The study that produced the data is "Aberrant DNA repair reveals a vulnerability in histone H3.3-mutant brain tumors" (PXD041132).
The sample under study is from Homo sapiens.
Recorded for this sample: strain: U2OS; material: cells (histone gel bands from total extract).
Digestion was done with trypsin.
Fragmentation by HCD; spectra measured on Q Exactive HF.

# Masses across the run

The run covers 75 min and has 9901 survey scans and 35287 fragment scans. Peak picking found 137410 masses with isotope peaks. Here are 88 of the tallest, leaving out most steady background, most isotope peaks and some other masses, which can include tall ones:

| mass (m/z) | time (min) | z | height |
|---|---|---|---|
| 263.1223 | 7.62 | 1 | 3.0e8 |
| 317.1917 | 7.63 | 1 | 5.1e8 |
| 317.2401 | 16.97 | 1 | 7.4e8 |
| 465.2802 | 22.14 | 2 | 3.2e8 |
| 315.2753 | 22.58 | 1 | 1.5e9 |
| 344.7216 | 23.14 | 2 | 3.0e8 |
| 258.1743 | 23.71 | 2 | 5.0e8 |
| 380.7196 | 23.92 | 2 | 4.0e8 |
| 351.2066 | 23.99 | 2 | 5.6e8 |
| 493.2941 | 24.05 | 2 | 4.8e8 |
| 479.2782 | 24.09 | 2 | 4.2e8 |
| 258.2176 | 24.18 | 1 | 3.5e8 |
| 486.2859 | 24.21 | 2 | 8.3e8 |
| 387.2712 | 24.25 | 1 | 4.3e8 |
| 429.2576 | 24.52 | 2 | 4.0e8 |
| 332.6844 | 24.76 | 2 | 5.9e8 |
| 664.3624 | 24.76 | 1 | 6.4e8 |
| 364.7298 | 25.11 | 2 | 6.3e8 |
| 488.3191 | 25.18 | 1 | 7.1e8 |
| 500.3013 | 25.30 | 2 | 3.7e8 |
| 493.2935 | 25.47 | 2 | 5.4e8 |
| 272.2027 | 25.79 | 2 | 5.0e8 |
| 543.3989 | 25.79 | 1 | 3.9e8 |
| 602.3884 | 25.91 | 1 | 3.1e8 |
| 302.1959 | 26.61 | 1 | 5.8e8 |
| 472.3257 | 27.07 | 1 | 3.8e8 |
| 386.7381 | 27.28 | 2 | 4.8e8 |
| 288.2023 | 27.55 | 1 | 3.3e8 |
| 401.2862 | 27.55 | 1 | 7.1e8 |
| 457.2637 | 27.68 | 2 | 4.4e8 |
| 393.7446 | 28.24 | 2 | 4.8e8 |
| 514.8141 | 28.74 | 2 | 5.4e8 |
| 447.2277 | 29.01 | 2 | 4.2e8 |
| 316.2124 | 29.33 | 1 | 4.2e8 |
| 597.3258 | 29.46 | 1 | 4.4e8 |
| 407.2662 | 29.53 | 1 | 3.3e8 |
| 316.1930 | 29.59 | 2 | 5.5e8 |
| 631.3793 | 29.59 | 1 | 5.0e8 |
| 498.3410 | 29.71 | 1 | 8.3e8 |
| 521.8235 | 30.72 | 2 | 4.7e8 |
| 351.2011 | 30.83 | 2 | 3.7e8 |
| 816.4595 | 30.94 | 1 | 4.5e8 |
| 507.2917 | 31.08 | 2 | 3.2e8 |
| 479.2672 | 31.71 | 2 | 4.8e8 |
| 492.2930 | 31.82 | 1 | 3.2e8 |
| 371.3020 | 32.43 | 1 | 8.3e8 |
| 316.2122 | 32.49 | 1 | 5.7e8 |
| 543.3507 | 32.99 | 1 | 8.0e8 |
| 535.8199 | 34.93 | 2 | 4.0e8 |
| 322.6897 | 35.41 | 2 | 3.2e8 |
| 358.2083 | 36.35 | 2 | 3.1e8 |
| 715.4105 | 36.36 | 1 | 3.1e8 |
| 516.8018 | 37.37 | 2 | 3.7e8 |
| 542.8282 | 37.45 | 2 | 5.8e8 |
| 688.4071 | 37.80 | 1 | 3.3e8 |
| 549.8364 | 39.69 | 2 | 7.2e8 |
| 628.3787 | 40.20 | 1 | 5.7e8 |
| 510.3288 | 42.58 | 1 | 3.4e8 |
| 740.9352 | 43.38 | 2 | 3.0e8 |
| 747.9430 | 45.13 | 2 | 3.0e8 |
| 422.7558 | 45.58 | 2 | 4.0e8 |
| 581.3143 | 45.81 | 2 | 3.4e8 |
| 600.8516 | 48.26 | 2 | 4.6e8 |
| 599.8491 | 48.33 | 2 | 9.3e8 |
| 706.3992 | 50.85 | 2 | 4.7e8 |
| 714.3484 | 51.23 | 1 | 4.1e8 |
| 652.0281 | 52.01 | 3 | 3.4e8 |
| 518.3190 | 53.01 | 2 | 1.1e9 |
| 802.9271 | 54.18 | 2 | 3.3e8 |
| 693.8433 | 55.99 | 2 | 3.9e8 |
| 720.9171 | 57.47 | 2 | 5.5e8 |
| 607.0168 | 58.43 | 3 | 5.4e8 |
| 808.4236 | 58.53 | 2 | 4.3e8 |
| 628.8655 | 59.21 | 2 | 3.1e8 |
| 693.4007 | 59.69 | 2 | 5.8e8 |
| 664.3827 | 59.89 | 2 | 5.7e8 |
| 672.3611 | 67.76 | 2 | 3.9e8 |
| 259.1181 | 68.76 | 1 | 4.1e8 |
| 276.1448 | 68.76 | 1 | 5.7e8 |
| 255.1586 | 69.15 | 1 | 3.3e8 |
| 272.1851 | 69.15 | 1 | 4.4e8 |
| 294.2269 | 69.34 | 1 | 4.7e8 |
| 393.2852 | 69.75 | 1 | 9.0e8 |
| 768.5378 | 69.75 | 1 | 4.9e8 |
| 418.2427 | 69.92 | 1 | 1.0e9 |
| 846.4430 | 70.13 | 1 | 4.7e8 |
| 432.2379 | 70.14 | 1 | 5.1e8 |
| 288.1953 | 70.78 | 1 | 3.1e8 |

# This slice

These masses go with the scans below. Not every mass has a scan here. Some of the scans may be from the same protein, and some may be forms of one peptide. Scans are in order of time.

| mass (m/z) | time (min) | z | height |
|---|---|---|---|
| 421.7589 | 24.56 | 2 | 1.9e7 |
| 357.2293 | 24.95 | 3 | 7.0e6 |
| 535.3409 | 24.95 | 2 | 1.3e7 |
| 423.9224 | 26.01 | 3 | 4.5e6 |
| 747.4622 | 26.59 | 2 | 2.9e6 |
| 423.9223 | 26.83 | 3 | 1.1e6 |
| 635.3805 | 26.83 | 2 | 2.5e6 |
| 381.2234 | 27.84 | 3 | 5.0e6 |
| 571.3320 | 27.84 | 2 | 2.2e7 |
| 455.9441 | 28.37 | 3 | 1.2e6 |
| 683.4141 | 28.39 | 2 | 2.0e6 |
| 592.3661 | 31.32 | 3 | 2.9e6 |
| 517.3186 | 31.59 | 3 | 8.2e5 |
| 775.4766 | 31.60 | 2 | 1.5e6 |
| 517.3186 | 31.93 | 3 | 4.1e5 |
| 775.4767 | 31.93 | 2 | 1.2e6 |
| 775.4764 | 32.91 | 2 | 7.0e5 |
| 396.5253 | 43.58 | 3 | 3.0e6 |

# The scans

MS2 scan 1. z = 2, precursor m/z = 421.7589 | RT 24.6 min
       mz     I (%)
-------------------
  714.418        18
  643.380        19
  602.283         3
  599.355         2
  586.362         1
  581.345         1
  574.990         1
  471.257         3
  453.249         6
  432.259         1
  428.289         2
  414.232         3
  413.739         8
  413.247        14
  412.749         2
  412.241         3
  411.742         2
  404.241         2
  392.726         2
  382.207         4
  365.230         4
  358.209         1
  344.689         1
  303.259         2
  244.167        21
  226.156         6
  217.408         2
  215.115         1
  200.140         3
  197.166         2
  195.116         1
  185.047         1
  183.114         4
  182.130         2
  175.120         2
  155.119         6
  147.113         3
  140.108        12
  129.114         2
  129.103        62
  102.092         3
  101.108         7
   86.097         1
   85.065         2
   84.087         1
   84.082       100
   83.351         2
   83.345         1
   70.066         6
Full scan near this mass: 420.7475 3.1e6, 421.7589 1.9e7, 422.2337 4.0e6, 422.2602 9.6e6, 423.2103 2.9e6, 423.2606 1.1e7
Match: KAGGTK[Propionyl]PK
Estimated probability: 80%
Peak assignments: {"147.113": "y1", "244.167": "y2", "428.289": "y3", "586.362": "y5", "643.380": "y6", "714.418": "y7", "200.140": "b2", "599.355": "b6", "129.103": "y1-H2O", "226.156": "y2-H2O", "182.130": "b2-H2O", "183.114": "b2-NH3", "581.345": "b6-H2O", "101.108": "a1", "413.247": "precursor-NH3²⁺", "70.066": "immonium P", "84.082": "immonium K-NH3"}

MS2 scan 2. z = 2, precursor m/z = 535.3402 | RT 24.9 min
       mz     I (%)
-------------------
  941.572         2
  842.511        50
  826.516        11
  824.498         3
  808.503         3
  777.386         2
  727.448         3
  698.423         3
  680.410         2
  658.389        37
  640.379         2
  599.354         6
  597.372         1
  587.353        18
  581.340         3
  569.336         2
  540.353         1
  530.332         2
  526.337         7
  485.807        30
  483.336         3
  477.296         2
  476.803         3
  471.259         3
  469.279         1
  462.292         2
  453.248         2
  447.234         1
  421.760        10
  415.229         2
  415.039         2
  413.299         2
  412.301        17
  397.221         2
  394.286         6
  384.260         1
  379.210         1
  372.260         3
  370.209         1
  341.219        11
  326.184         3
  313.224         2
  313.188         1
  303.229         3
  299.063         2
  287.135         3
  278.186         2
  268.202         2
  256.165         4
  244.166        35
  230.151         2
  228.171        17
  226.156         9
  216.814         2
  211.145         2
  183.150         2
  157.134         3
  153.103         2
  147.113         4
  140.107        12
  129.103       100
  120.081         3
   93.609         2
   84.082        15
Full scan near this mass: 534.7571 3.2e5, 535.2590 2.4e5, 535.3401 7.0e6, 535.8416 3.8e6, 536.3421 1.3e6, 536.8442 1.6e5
Match: VKK[Propionyl]AGGTKPK
Estimated probability: 90%
Peak assignments: {"147.113": "y1", "244.166": "y2", "372.260": "y3", "530.332": "y5", "587.353": "y6", "658.389": "y7", "842.511": "y8", "421.760": "y8²⁺", "485.807": "y9²⁺", "228.171": "b2", "540.353": "b5", "597.372": "b6", "698.423": "b7", "826.516": "b8", "462.292": "b9²⁺", "129.103": "y1-H2O", "226.156": "y2-H2O", "640.379": "y7-H2O", "824.498": "y8-H2O", "476.803": "y9-H2O²⁺", "477.296": "y9-NH3²⁺", "211.145": "b2-NH3", "394.286": "b3-H2O", "680.410": "b7-H2O", "808.503": "b8-H2O", "526.337": "precursor-H2O²⁺", "230.151": "int TK", "256.165": "int K[Propionyl]A", "287.135": "int AGGT", "313.188": "int K[Propionyl]AG", "313.224": "int KK[Propionyl]", "370.209": "int K[Propionyl]AGG", "384.260": "int KK[Propionyl]A", "84.082": "immonium K-NH3"}

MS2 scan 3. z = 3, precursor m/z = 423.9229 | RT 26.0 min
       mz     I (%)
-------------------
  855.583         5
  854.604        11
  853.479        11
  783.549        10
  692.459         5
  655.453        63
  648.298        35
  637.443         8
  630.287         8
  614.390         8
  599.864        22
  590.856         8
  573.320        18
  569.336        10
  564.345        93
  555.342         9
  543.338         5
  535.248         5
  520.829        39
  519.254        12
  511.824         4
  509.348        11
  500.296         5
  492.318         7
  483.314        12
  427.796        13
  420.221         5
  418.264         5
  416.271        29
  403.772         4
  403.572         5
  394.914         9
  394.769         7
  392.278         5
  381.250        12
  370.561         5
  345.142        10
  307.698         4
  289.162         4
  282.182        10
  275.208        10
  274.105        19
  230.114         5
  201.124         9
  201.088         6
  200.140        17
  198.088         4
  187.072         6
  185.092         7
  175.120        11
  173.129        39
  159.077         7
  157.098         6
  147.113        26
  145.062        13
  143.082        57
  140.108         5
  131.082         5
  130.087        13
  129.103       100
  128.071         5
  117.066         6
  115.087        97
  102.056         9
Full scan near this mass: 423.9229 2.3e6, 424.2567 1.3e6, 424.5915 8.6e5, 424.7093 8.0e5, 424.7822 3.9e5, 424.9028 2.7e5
Match: AASGEAKPK[Propionyl]VKK
Estimated probability: 75%
Not ruled out: AASGEAKPKVK[Propionyl]K (10%)
Peak assignments (first sequence): {"147.113": "y1", "275.208": "y2", "655.453": "y5", "783.549": "y6", "392.278": "y6²⁺", "427.796": "y7²⁺", "492.318": "y8²⁺", "520.829": "y9²⁺", "564.345": "y10²⁺", "599.864": "y11²⁺", "143.082": "b2", "230.114": "b3", "129.103": "y1-H2O", "130.087": "y1-NH3", "483.314": "y8-H2O²⁺", "511.824": "y9-H2O²⁺", "555.342": "y10-H2O²⁺", "590.856": "y11-H2O²⁺", "115.087": "a2", "117.066": "int SG-CO", "131.082": "int AS-CO", "145.062": "int SG", "159.077": "int AS", "187.072": "int GE", "200.140": "int AK", "201.088": "int EA", "274.105": "int SGE", "282.182": "int PK[Propionyl]", "345.142": "int ASGE", "381.250": "int PK[Propionyl]V", "509.348": "int KPK[Propionyl]V", "102.056": "immonium E"}

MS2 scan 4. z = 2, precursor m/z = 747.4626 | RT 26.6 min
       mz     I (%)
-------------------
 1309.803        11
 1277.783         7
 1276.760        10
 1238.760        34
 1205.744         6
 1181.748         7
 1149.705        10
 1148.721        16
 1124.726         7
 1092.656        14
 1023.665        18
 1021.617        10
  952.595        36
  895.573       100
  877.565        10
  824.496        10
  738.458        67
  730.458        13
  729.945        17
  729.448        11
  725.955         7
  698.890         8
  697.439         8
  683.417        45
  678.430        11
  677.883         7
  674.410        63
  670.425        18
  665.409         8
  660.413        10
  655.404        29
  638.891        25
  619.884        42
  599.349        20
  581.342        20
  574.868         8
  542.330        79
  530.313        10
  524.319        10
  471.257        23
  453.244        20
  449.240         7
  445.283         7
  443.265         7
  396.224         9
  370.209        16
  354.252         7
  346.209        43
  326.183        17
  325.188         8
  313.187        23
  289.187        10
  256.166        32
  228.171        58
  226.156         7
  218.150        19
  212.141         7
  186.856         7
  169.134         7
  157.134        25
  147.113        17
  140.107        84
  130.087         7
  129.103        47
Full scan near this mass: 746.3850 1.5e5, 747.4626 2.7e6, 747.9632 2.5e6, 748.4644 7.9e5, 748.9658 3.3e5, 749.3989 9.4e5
Match: K[Propionyl]AGGTKPKKPVGAAK
Estimated probability: 75%
Not ruled out: [Propionyl]-KAGGTKPKKPVGAAK (15%)
Peak assignments (first sequence): {"147.113": "y1", "218.150": "y2", "289.187": "y3", "346.209": "y4", "445.283": "y5", "542.330": "y6", "670.425": "y7", "895.573": "y9", "1023.665": "y10", "1124.726": "y11", "1181.748": "y12", "1238.760": "y13", "619.884": "y13²⁺", "1309.803": "y14", "655.404": "y14²⁺", "256.166": "b2", "313.187": "b3", "370.209": "b4", "471.257": "b5", "599.349": "b6", "824.496": "b8", "952.595": "b9", "1148.721": "b11", "574.868": "b11²⁺", "1205.744": "b12", "638.891": "b13²⁺", "674.410": "b14²⁺", "129.103": "y1-H2O", "130.087": "y1-NH3", "453.244": "b5-H2O", "581.342": "b6-H2O", "665.409": "b14-H2O²⁺", "157.134": "a1", "228.171": "a2", "443.265": "a5", "738.458": "precursor-H2O²⁺", "226.156": "int KP", "325.188": "int PVGA", "354.252": "int KPK", "396.224": "int PVGAA"}

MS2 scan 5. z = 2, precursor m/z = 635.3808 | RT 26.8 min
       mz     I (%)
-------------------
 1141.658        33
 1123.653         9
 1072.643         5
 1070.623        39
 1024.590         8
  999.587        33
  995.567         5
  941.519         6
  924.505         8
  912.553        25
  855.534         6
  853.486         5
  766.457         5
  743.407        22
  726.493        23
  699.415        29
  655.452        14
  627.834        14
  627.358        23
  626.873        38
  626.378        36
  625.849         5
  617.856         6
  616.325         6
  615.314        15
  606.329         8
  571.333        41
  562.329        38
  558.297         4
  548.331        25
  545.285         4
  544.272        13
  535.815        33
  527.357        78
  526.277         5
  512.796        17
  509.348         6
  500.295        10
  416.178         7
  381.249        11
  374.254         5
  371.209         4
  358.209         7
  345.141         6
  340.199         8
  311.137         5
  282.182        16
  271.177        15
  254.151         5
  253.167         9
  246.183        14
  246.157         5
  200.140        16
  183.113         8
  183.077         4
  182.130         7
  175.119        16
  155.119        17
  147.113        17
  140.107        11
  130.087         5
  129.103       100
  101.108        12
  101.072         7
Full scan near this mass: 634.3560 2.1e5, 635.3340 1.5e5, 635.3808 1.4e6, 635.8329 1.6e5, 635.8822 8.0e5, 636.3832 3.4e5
Match: KAASGEAKPK[Propionyl]VK
Estimated probability: 90%
Peak assignments: {"147.113": "y1", "246.183": "y2", "527.357": "y4", "655.452": "y5", "726.493": "y6", "855.534": "y7", "912.553": "y8", "999.587": "y9", "500.295": "y9²⁺", "1070.623": "y10", "535.815": "y10²⁺", "1141.658": "y11", "571.333": "y11²⁺", "200.140": "b2", "271.177": "b3", "358.209": "b4", "544.272": "b6", "615.314": "b7", "743.407": "b8", "1024.590": "b10", "512.796": "b10²⁺", "1123.653": "b11", "562.329": "b11²⁺", "129.103": "y1-H2O", "130.087": "y1-NH3", "509.348": "y4-H2O", "182.130": "b2-H2O", "183.113": "b2-NH3", "253.167": "b3-H2O", "254.151": "b3-NH3", "340.199": "b4-H2O", "101.108": "a1", "626.378": "precursor-H2O²⁺", "626.873": "precursor-NH3²⁺", "282.182": "int PK[Propionyl]", "345.141": "int ASGE", "381.249": "int PK[Propionyl]V"}

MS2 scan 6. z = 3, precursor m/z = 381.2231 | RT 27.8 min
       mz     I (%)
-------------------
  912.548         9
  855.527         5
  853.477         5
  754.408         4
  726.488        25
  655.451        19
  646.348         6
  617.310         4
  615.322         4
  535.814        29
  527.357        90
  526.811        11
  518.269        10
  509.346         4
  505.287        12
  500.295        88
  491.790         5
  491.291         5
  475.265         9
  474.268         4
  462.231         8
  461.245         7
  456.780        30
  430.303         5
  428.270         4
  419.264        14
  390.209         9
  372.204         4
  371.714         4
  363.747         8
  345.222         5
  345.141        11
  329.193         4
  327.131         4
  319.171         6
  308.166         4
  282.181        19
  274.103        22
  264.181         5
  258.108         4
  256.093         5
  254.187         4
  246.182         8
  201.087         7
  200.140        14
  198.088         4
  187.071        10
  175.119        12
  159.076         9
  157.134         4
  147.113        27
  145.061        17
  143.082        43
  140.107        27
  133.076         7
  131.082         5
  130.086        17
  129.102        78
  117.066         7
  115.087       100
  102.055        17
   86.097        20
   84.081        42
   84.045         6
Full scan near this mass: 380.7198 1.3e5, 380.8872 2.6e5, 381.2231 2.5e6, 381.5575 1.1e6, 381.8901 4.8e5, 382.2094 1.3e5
Against scan 5, the neutral mass is about 128.10 Da lighter. Shared peaks include scan 5's y2, y4, y5, y6, y7, y8, y9²⁺ and y10²⁺. Shifted by that mass: that scan's b3 to 143.082 (b2 here).
Match: AASGEAKPK[Propionyl]VK
Estimated probability: 90%
Peak assignments: {"147.113": "y1", "246.182": "y2", "430.303": "y3", "527.357": "y4", "264.181": "y4²⁺", "655.451": "y5", "726.488": "y6", "363.747": "y6²⁺", "855.527": "y7", "428.270": "y7²⁺", "912.548": "y8", "456.780": "y8²⁺", "500.295": "y9²⁺", "535.814": "y10²⁺", "143.082": "b2", "129.102": "y1-H2O", "130.086": "y1-NH3", "509.346": "y4-H2O", "419.264": "y7-H2O²⁺", "491.291": "y9-H2O²⁺", "526.811": "y10-H2O²⁺", "115.087": "a2", "117.066": "int SG-CO", "131.082": "int AS-CO", "145.061": "int SG", "159.076": "int AS", "187.071": "int GE", "200.140": "int AK", "201.087": "int EA", "254.187": "int PK[Propionyl]-CO", "256.093": "int SGE-H2O", "258.108": "int GEA", "274.103": "int SGE", "282.181": "int PK[Propionyl]", "345.141": "int ASGE", "84.045": "immonium E-H2O", "84.081": "immonium K-NH3", "102.055": "immonium E", "491.790": "y9-H2O²⁺+i"}

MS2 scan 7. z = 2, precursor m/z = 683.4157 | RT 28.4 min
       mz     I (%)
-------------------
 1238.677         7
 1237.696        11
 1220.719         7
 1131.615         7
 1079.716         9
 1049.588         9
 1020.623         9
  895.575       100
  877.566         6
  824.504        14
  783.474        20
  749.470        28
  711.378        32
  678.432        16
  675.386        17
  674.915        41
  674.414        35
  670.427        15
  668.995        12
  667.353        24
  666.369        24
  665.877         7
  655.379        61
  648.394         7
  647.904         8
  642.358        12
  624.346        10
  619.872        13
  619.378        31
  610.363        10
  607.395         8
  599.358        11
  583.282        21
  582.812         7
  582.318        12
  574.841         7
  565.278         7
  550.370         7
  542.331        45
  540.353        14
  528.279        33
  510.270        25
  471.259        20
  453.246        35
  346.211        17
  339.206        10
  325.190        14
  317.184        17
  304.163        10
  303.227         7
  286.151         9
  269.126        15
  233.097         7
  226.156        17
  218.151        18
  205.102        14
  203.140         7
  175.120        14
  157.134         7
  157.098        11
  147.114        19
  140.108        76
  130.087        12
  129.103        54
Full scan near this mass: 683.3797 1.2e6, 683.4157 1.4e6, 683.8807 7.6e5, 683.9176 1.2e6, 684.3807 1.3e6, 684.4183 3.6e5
Match: AGGTK[Propionyl]PKKPVGAAK
Estimated probability: 90%
Peak assignments: {"147.114": "y1", "218.151": "y2", "346.211": "y4", "542.331": "y6", "670.427": "y7", "895.575": "y9", "540.353": "y10²⁺", "647.904": "y13²⁺", "471.259": "b5", "824.504": "b8", "1020.623": "b10", "574.841": "b12²⁺", "610.363": "b13²⁺", "129.103": "y1-H2O", "130.087": "y1-NH3", "269.126": "b4-H2O", "453.246": "b5-H2O", "674.414": "precursor-H2O²⁺", "325.190": "int PVGA", "550.370": "int PKKPV", "607.395": "int PKKPVG", "674.915": "precursor-H2O²⁺+i"}

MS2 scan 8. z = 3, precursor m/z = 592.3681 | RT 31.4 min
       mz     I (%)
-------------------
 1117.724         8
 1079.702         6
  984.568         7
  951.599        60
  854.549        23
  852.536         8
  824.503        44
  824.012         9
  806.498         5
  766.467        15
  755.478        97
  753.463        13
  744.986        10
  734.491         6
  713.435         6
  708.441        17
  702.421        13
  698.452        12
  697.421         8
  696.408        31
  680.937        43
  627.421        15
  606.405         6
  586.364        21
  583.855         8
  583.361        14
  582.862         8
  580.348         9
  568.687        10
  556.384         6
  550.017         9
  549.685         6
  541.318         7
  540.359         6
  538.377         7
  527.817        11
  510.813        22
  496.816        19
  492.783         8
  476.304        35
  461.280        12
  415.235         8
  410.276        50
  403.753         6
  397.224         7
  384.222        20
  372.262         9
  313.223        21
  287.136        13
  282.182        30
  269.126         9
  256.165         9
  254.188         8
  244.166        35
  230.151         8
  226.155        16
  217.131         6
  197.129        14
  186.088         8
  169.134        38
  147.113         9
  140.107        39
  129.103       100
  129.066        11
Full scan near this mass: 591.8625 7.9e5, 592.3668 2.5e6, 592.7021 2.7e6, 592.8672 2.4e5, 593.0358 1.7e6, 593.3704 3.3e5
Compared with scan 7, the neutral mass is about 409.27 Da heavier. The peaks in common include scan 7's b8 and y1. Moved by the same mass, divided by the ion's charge: that scan's y2 to 627.421 (y5 here), y4 to 755.478 (y7 here), y6 to 951.599 (y9 here), y7 to 1079.702 (y10 here), y10²⁺ to 744.986 (y13²⁺ here).
Match: AGGTKPK[Propionyl]KPVGAAK[Propionyl]KPK
Estimated probability: 80%
Peak assignments: {"147.113": "y1", "244.166": "y2", "372.262": "y3", "556.384": "y4", "627.421": "y5", "698.452": "y6", "755.478": "y7", "854.549": "y8", "951.599": "y9", "476.304": "y9²⁺", "1079.702": "y10", "540.359": "y10²⁺", "680.937": "y12²⁺", "744.986": "y13²⁺", "824.012": "y15²⁺", "549.685": "y15³⁺", "852.536": "y16²⁺", "568.687": "y16³⁺", "129.066": "b2", "186.088": "b3", "287.136": "b4", "415.235": "b5", "696.408": "b7", "824.503": "b8", "461.280": "b9²⁺", "510.813": "b10²⁺", "702.421": "b14²⁺", "766.467": "b15²⁺", "129.103": "y1-H2O", "226.155": "y2-H2O", "269.126": "b4-H2O", "397.224": "b5-H2O", "806.498": "b8-H2O", "403.753": "b8-H2O²⁺", "586.364": "precursor-H2O³⁺", "169.134": "int PV-CO", "197.129": "int PV", "230.151": "int TK", "254.188": "int PK[Propionyl]-CO", "256.165": "int AK[Propionyl]", "282.182": "int PK[Propionyl]", "313.223": "int K[Propionyl]K", "384.222": "int GTKP", "410.276": "int KPK[Propionyl]", "580.348": "int PVGAAK[Propionyl]", "550.017": "y15³⁺+i"}

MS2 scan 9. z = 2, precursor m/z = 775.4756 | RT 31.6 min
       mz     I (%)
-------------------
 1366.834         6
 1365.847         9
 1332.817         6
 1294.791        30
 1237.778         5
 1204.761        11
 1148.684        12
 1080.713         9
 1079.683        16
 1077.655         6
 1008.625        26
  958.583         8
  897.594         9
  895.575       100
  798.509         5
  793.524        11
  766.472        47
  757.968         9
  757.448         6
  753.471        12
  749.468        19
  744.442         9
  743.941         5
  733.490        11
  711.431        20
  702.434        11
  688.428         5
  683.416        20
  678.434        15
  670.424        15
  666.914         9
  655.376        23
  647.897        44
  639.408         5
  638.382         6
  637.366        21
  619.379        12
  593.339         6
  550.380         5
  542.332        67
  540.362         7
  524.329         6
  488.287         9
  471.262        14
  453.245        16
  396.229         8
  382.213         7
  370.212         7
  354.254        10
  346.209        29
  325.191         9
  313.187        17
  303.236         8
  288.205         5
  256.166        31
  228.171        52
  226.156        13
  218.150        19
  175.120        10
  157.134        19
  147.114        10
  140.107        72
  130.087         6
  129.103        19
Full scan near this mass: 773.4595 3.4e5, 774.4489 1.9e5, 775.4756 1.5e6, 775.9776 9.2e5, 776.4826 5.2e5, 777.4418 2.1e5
Against scan 7, this peptide measures about 184.12 Da heavier. Shared peaks include that scan's y1, y2, y4, y6, y7, y9 and y13²⁺. Moved by the same mass, divided by the ion's charge: that scan's b5 to 655.376 (b6 here), b8 to 1008.625 (b9 here), b10 to 1204.761 (b11 here), b12²⁺ to 666.914 (b13²⁺ here), b13²⁺ to 702.434 (b14²⁺ here).
Match: K[Propionyl]AGGTK[Propionyl]PKKPVGAAK
Estimated probability: 90%
Peak assignments: {"147.114": "y1", "218.150": "y2", "346.209": "y4", "542.332": "y6", "670.424": "y7", "798.509": "y8", "895.575": "y9", "1079.683": "y10", "1237.778": "y12", "619.379": "y12²⁺", "1294.791": "y13", "647.897": "y13²⁺", "1365.847": "y14", "683.416": "y14²⁺", "256.166": "b2", "313.187": "b3", "370.212": "b4", "471.262": "b5", "655.376": "b6", "1008.625": "b9", "1204.761": "b11", "1332.817": "b13", "666.914": "b13²⁺", "702.434": "b14²⁺", "129.103": "y1-H2O", "130.087": "y1-NH3", "453.245": "b5-H2O", "637.366": "b6-H2O", "157.134": "a1", "228.171": "a2", "766.472": "precursor-H2O²⁺", "226.156": "int PK", "325.191": "int PVGA", "354.254": "int PKK"}

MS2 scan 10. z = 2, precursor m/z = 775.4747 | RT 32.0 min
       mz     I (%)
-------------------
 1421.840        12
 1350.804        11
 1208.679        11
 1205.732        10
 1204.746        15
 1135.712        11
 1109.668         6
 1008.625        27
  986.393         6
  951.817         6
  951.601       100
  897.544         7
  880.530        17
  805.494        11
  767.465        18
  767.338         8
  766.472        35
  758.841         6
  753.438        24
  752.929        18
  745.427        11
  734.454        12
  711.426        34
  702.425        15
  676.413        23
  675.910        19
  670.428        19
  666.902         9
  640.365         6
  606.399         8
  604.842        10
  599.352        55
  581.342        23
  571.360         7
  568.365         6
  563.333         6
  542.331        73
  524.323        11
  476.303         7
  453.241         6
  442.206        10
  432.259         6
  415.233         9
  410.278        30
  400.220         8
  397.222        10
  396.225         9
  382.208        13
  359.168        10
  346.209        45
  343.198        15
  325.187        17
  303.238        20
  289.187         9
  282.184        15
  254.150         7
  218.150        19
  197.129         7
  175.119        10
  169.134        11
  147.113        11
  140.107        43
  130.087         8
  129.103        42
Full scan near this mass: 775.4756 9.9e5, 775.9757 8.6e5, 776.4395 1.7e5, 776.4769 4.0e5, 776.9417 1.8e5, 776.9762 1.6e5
Same precursor as scan 9 and at about the same time. A modification may sit on another residue here, which would move the fragments between the two sites. Recurring here: scan 9's b11, b13²⁺, b14²⁺, y1, y2, y4, y6 and y7.
Match: KAGGTK[Propionyl]PK[Propionyl]KPVGAAK
Estimated probability: 90%
Peak assignments: {"147.113": "y1", "218.150": "y2", "289.187": "y3", "346.209": "y4", "542.331": "y6", "670.428": "y7", "951.601": "y9", "476.303": "y9²⁺", "1135.712": "y10", "568.365": "y10²⁺", "1350.804": "y13", "675.910": "y13²⁺", "1421.840": "y14", "711.426": "y14²⁺", "415.233": "b5", "599.352": "b6", "880.530": "b8", "1008.625": "b9", "1204.746": "b11", "666.902": "b13²⁺", "702.425": "b14²⁺", "129.103": "y1-H2O", "130.087": "y1-NH3", "397.222": "b5-H2O", "581.342": "b6-H2O", "432.259": "b8-NH3²⁺", "571.360": "a6", "766.472": "precursor-H2O²⁺", "169.134": "int PV-CO", "197.129": "int PV", "254.150": "int PVG", "282.184": "int K[Propionyl]P", "325.187": "int PVGA", "343.198": "int GTK[Propionyl]", "396.225": "int PVGAA", "400.220": "int GGTK[Propionyl]", "410.278": "int PK[Propionyl]K", "606.399": "int PK[Propionyl]KPV", "676.413": "y13²⁺+i"}

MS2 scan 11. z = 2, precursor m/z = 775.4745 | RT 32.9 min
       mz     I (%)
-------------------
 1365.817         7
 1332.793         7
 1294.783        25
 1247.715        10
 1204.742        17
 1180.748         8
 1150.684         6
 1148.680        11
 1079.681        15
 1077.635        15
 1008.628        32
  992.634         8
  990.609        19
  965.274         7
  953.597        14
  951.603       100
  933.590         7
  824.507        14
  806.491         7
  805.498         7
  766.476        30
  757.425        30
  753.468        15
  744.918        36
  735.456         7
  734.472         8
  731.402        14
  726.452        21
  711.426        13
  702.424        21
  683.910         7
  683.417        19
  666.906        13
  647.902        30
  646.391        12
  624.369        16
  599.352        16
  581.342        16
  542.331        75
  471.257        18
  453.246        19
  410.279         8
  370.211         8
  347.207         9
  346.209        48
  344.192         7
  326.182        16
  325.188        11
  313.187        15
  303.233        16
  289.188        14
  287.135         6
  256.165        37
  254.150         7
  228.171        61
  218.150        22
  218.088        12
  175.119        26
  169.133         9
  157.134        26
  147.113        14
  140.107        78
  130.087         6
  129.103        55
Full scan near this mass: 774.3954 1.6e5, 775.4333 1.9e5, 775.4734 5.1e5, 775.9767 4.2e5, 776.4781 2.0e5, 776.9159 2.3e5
The same precursor as scan 10. A modification may sit on another residue here, which would move the fragments between the two sites. Shared peaks include that scan's b13²⁺, b14²⁺, y1, y2, y3, y4, y6 and y9.
Match: K[Propionyl]AGGTKPKK[Propionyl]PVGAAK
Estimated probability: 80%
Not ruled out: [Propionyl]-KAGGTKPKK[Propionyl]PVGAAK (10%)
Peak assignments (first sequence): {"147.113": "y1", "218.150": "y2", "289.188": "y3", "346.209": "y4", "542.331": "y6", "726.452": "y7", "951.603": "y9", "1079.681": "y10", "1180.748": "y11", "1294.783": "y13", "647.902": "y13²⁺", "1365.817": "y14", "683.417": "y14²⁺", "256.165": "b2", "313.187": "b3", "370.211": "b4", "471.257": "b5", "599.352": "b6", "824.507": "b8", "1008.628": "b9", "1204.742": "b11", "1332.793": "b13", "666.906": "b13²⁺", "702.424": "b14²⁺", "129.103": "y1-H2O", "130.087": "y1-NH3", "453.246": "b5-H2O", "581.342": "b6-H2O", "806.491": "b8-H2O", "990.609": "b9-H2O", "157.134": "a1", "228.171": "a2", "766.476": "precursor-H2O²⁺", "254.150": "int PVG", "287.135": "int AGGT", "325.188": "int PVGA", "344.192": "int GGTK", "410.279": "int PKK[Propionyl]"}

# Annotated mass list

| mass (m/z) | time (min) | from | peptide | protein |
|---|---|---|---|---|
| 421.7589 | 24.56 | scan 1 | KAGGTK[Propionyl]PK (uncertain) | H1-2, if the peptide is right |
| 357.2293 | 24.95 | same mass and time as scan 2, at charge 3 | VKK[Propionyl]AGGTKPK | H1-2 |
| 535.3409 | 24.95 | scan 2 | VKK[Propionyl]AGGTKPK | H1-2 |
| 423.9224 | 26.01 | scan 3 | AASGEAKPK[Propionyl]VKK (site uncertain) | H1-2 |
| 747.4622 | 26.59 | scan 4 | K[Propionyl]AGGTKPKKPVGAAK (site uncertain) | H1-2 |
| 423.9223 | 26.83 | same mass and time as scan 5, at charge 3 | KAASGEAKPK[Propionyl]VK | H1-2 |
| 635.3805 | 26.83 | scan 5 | KAASGEAKPK[Propionyl]VK | H1-2 |
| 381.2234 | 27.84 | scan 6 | AASGEAKPK[Propionyl]VK | H1-2 |
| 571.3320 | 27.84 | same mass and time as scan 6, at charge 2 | AASGEAKPK[Propionyl]VK | H1-2 |
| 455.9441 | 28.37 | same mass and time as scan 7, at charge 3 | AGGTK[Propionyl]PKKPVGAAK | H1-2 |
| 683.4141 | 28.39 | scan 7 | AGGTK[Propionyl]PKKPVGAAK | H1-2 |
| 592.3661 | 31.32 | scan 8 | AGGTKPK[Propionyl]KPVGAAK[Propionyl]KPK (uncertain) | H1-2, if the peptide is right |
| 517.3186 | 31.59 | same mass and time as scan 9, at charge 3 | K[Propionyl]AGGTK[Propionyl]PKKPVGAAK | H1-2 |
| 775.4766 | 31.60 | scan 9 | K[Propionyl]AGGTK[Propionyl]PKKPVGAAK | H1-2 |
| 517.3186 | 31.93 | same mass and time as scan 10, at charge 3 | KAGGTK[Propionyl]PK[Propionyl]KPVGAAK | H1-2 |
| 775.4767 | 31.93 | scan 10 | KAGGTK[Propionyl]PK[Propionyl]KPVGAAK | H1-2 |
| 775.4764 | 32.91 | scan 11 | K[Propionyl]AGGTKPKK[Propionyl]PVGAAK (site uncertain) | H1-2 |
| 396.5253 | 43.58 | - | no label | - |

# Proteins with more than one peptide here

- Scans 2, 3, 4, 5, 6, 7, 9, 10 and 11: 6 peptides of Histone H1.2 (H1-2, P16403). These scans cover residues 110-136 of its 213 residues. Scans 1 and 8 may belong here too.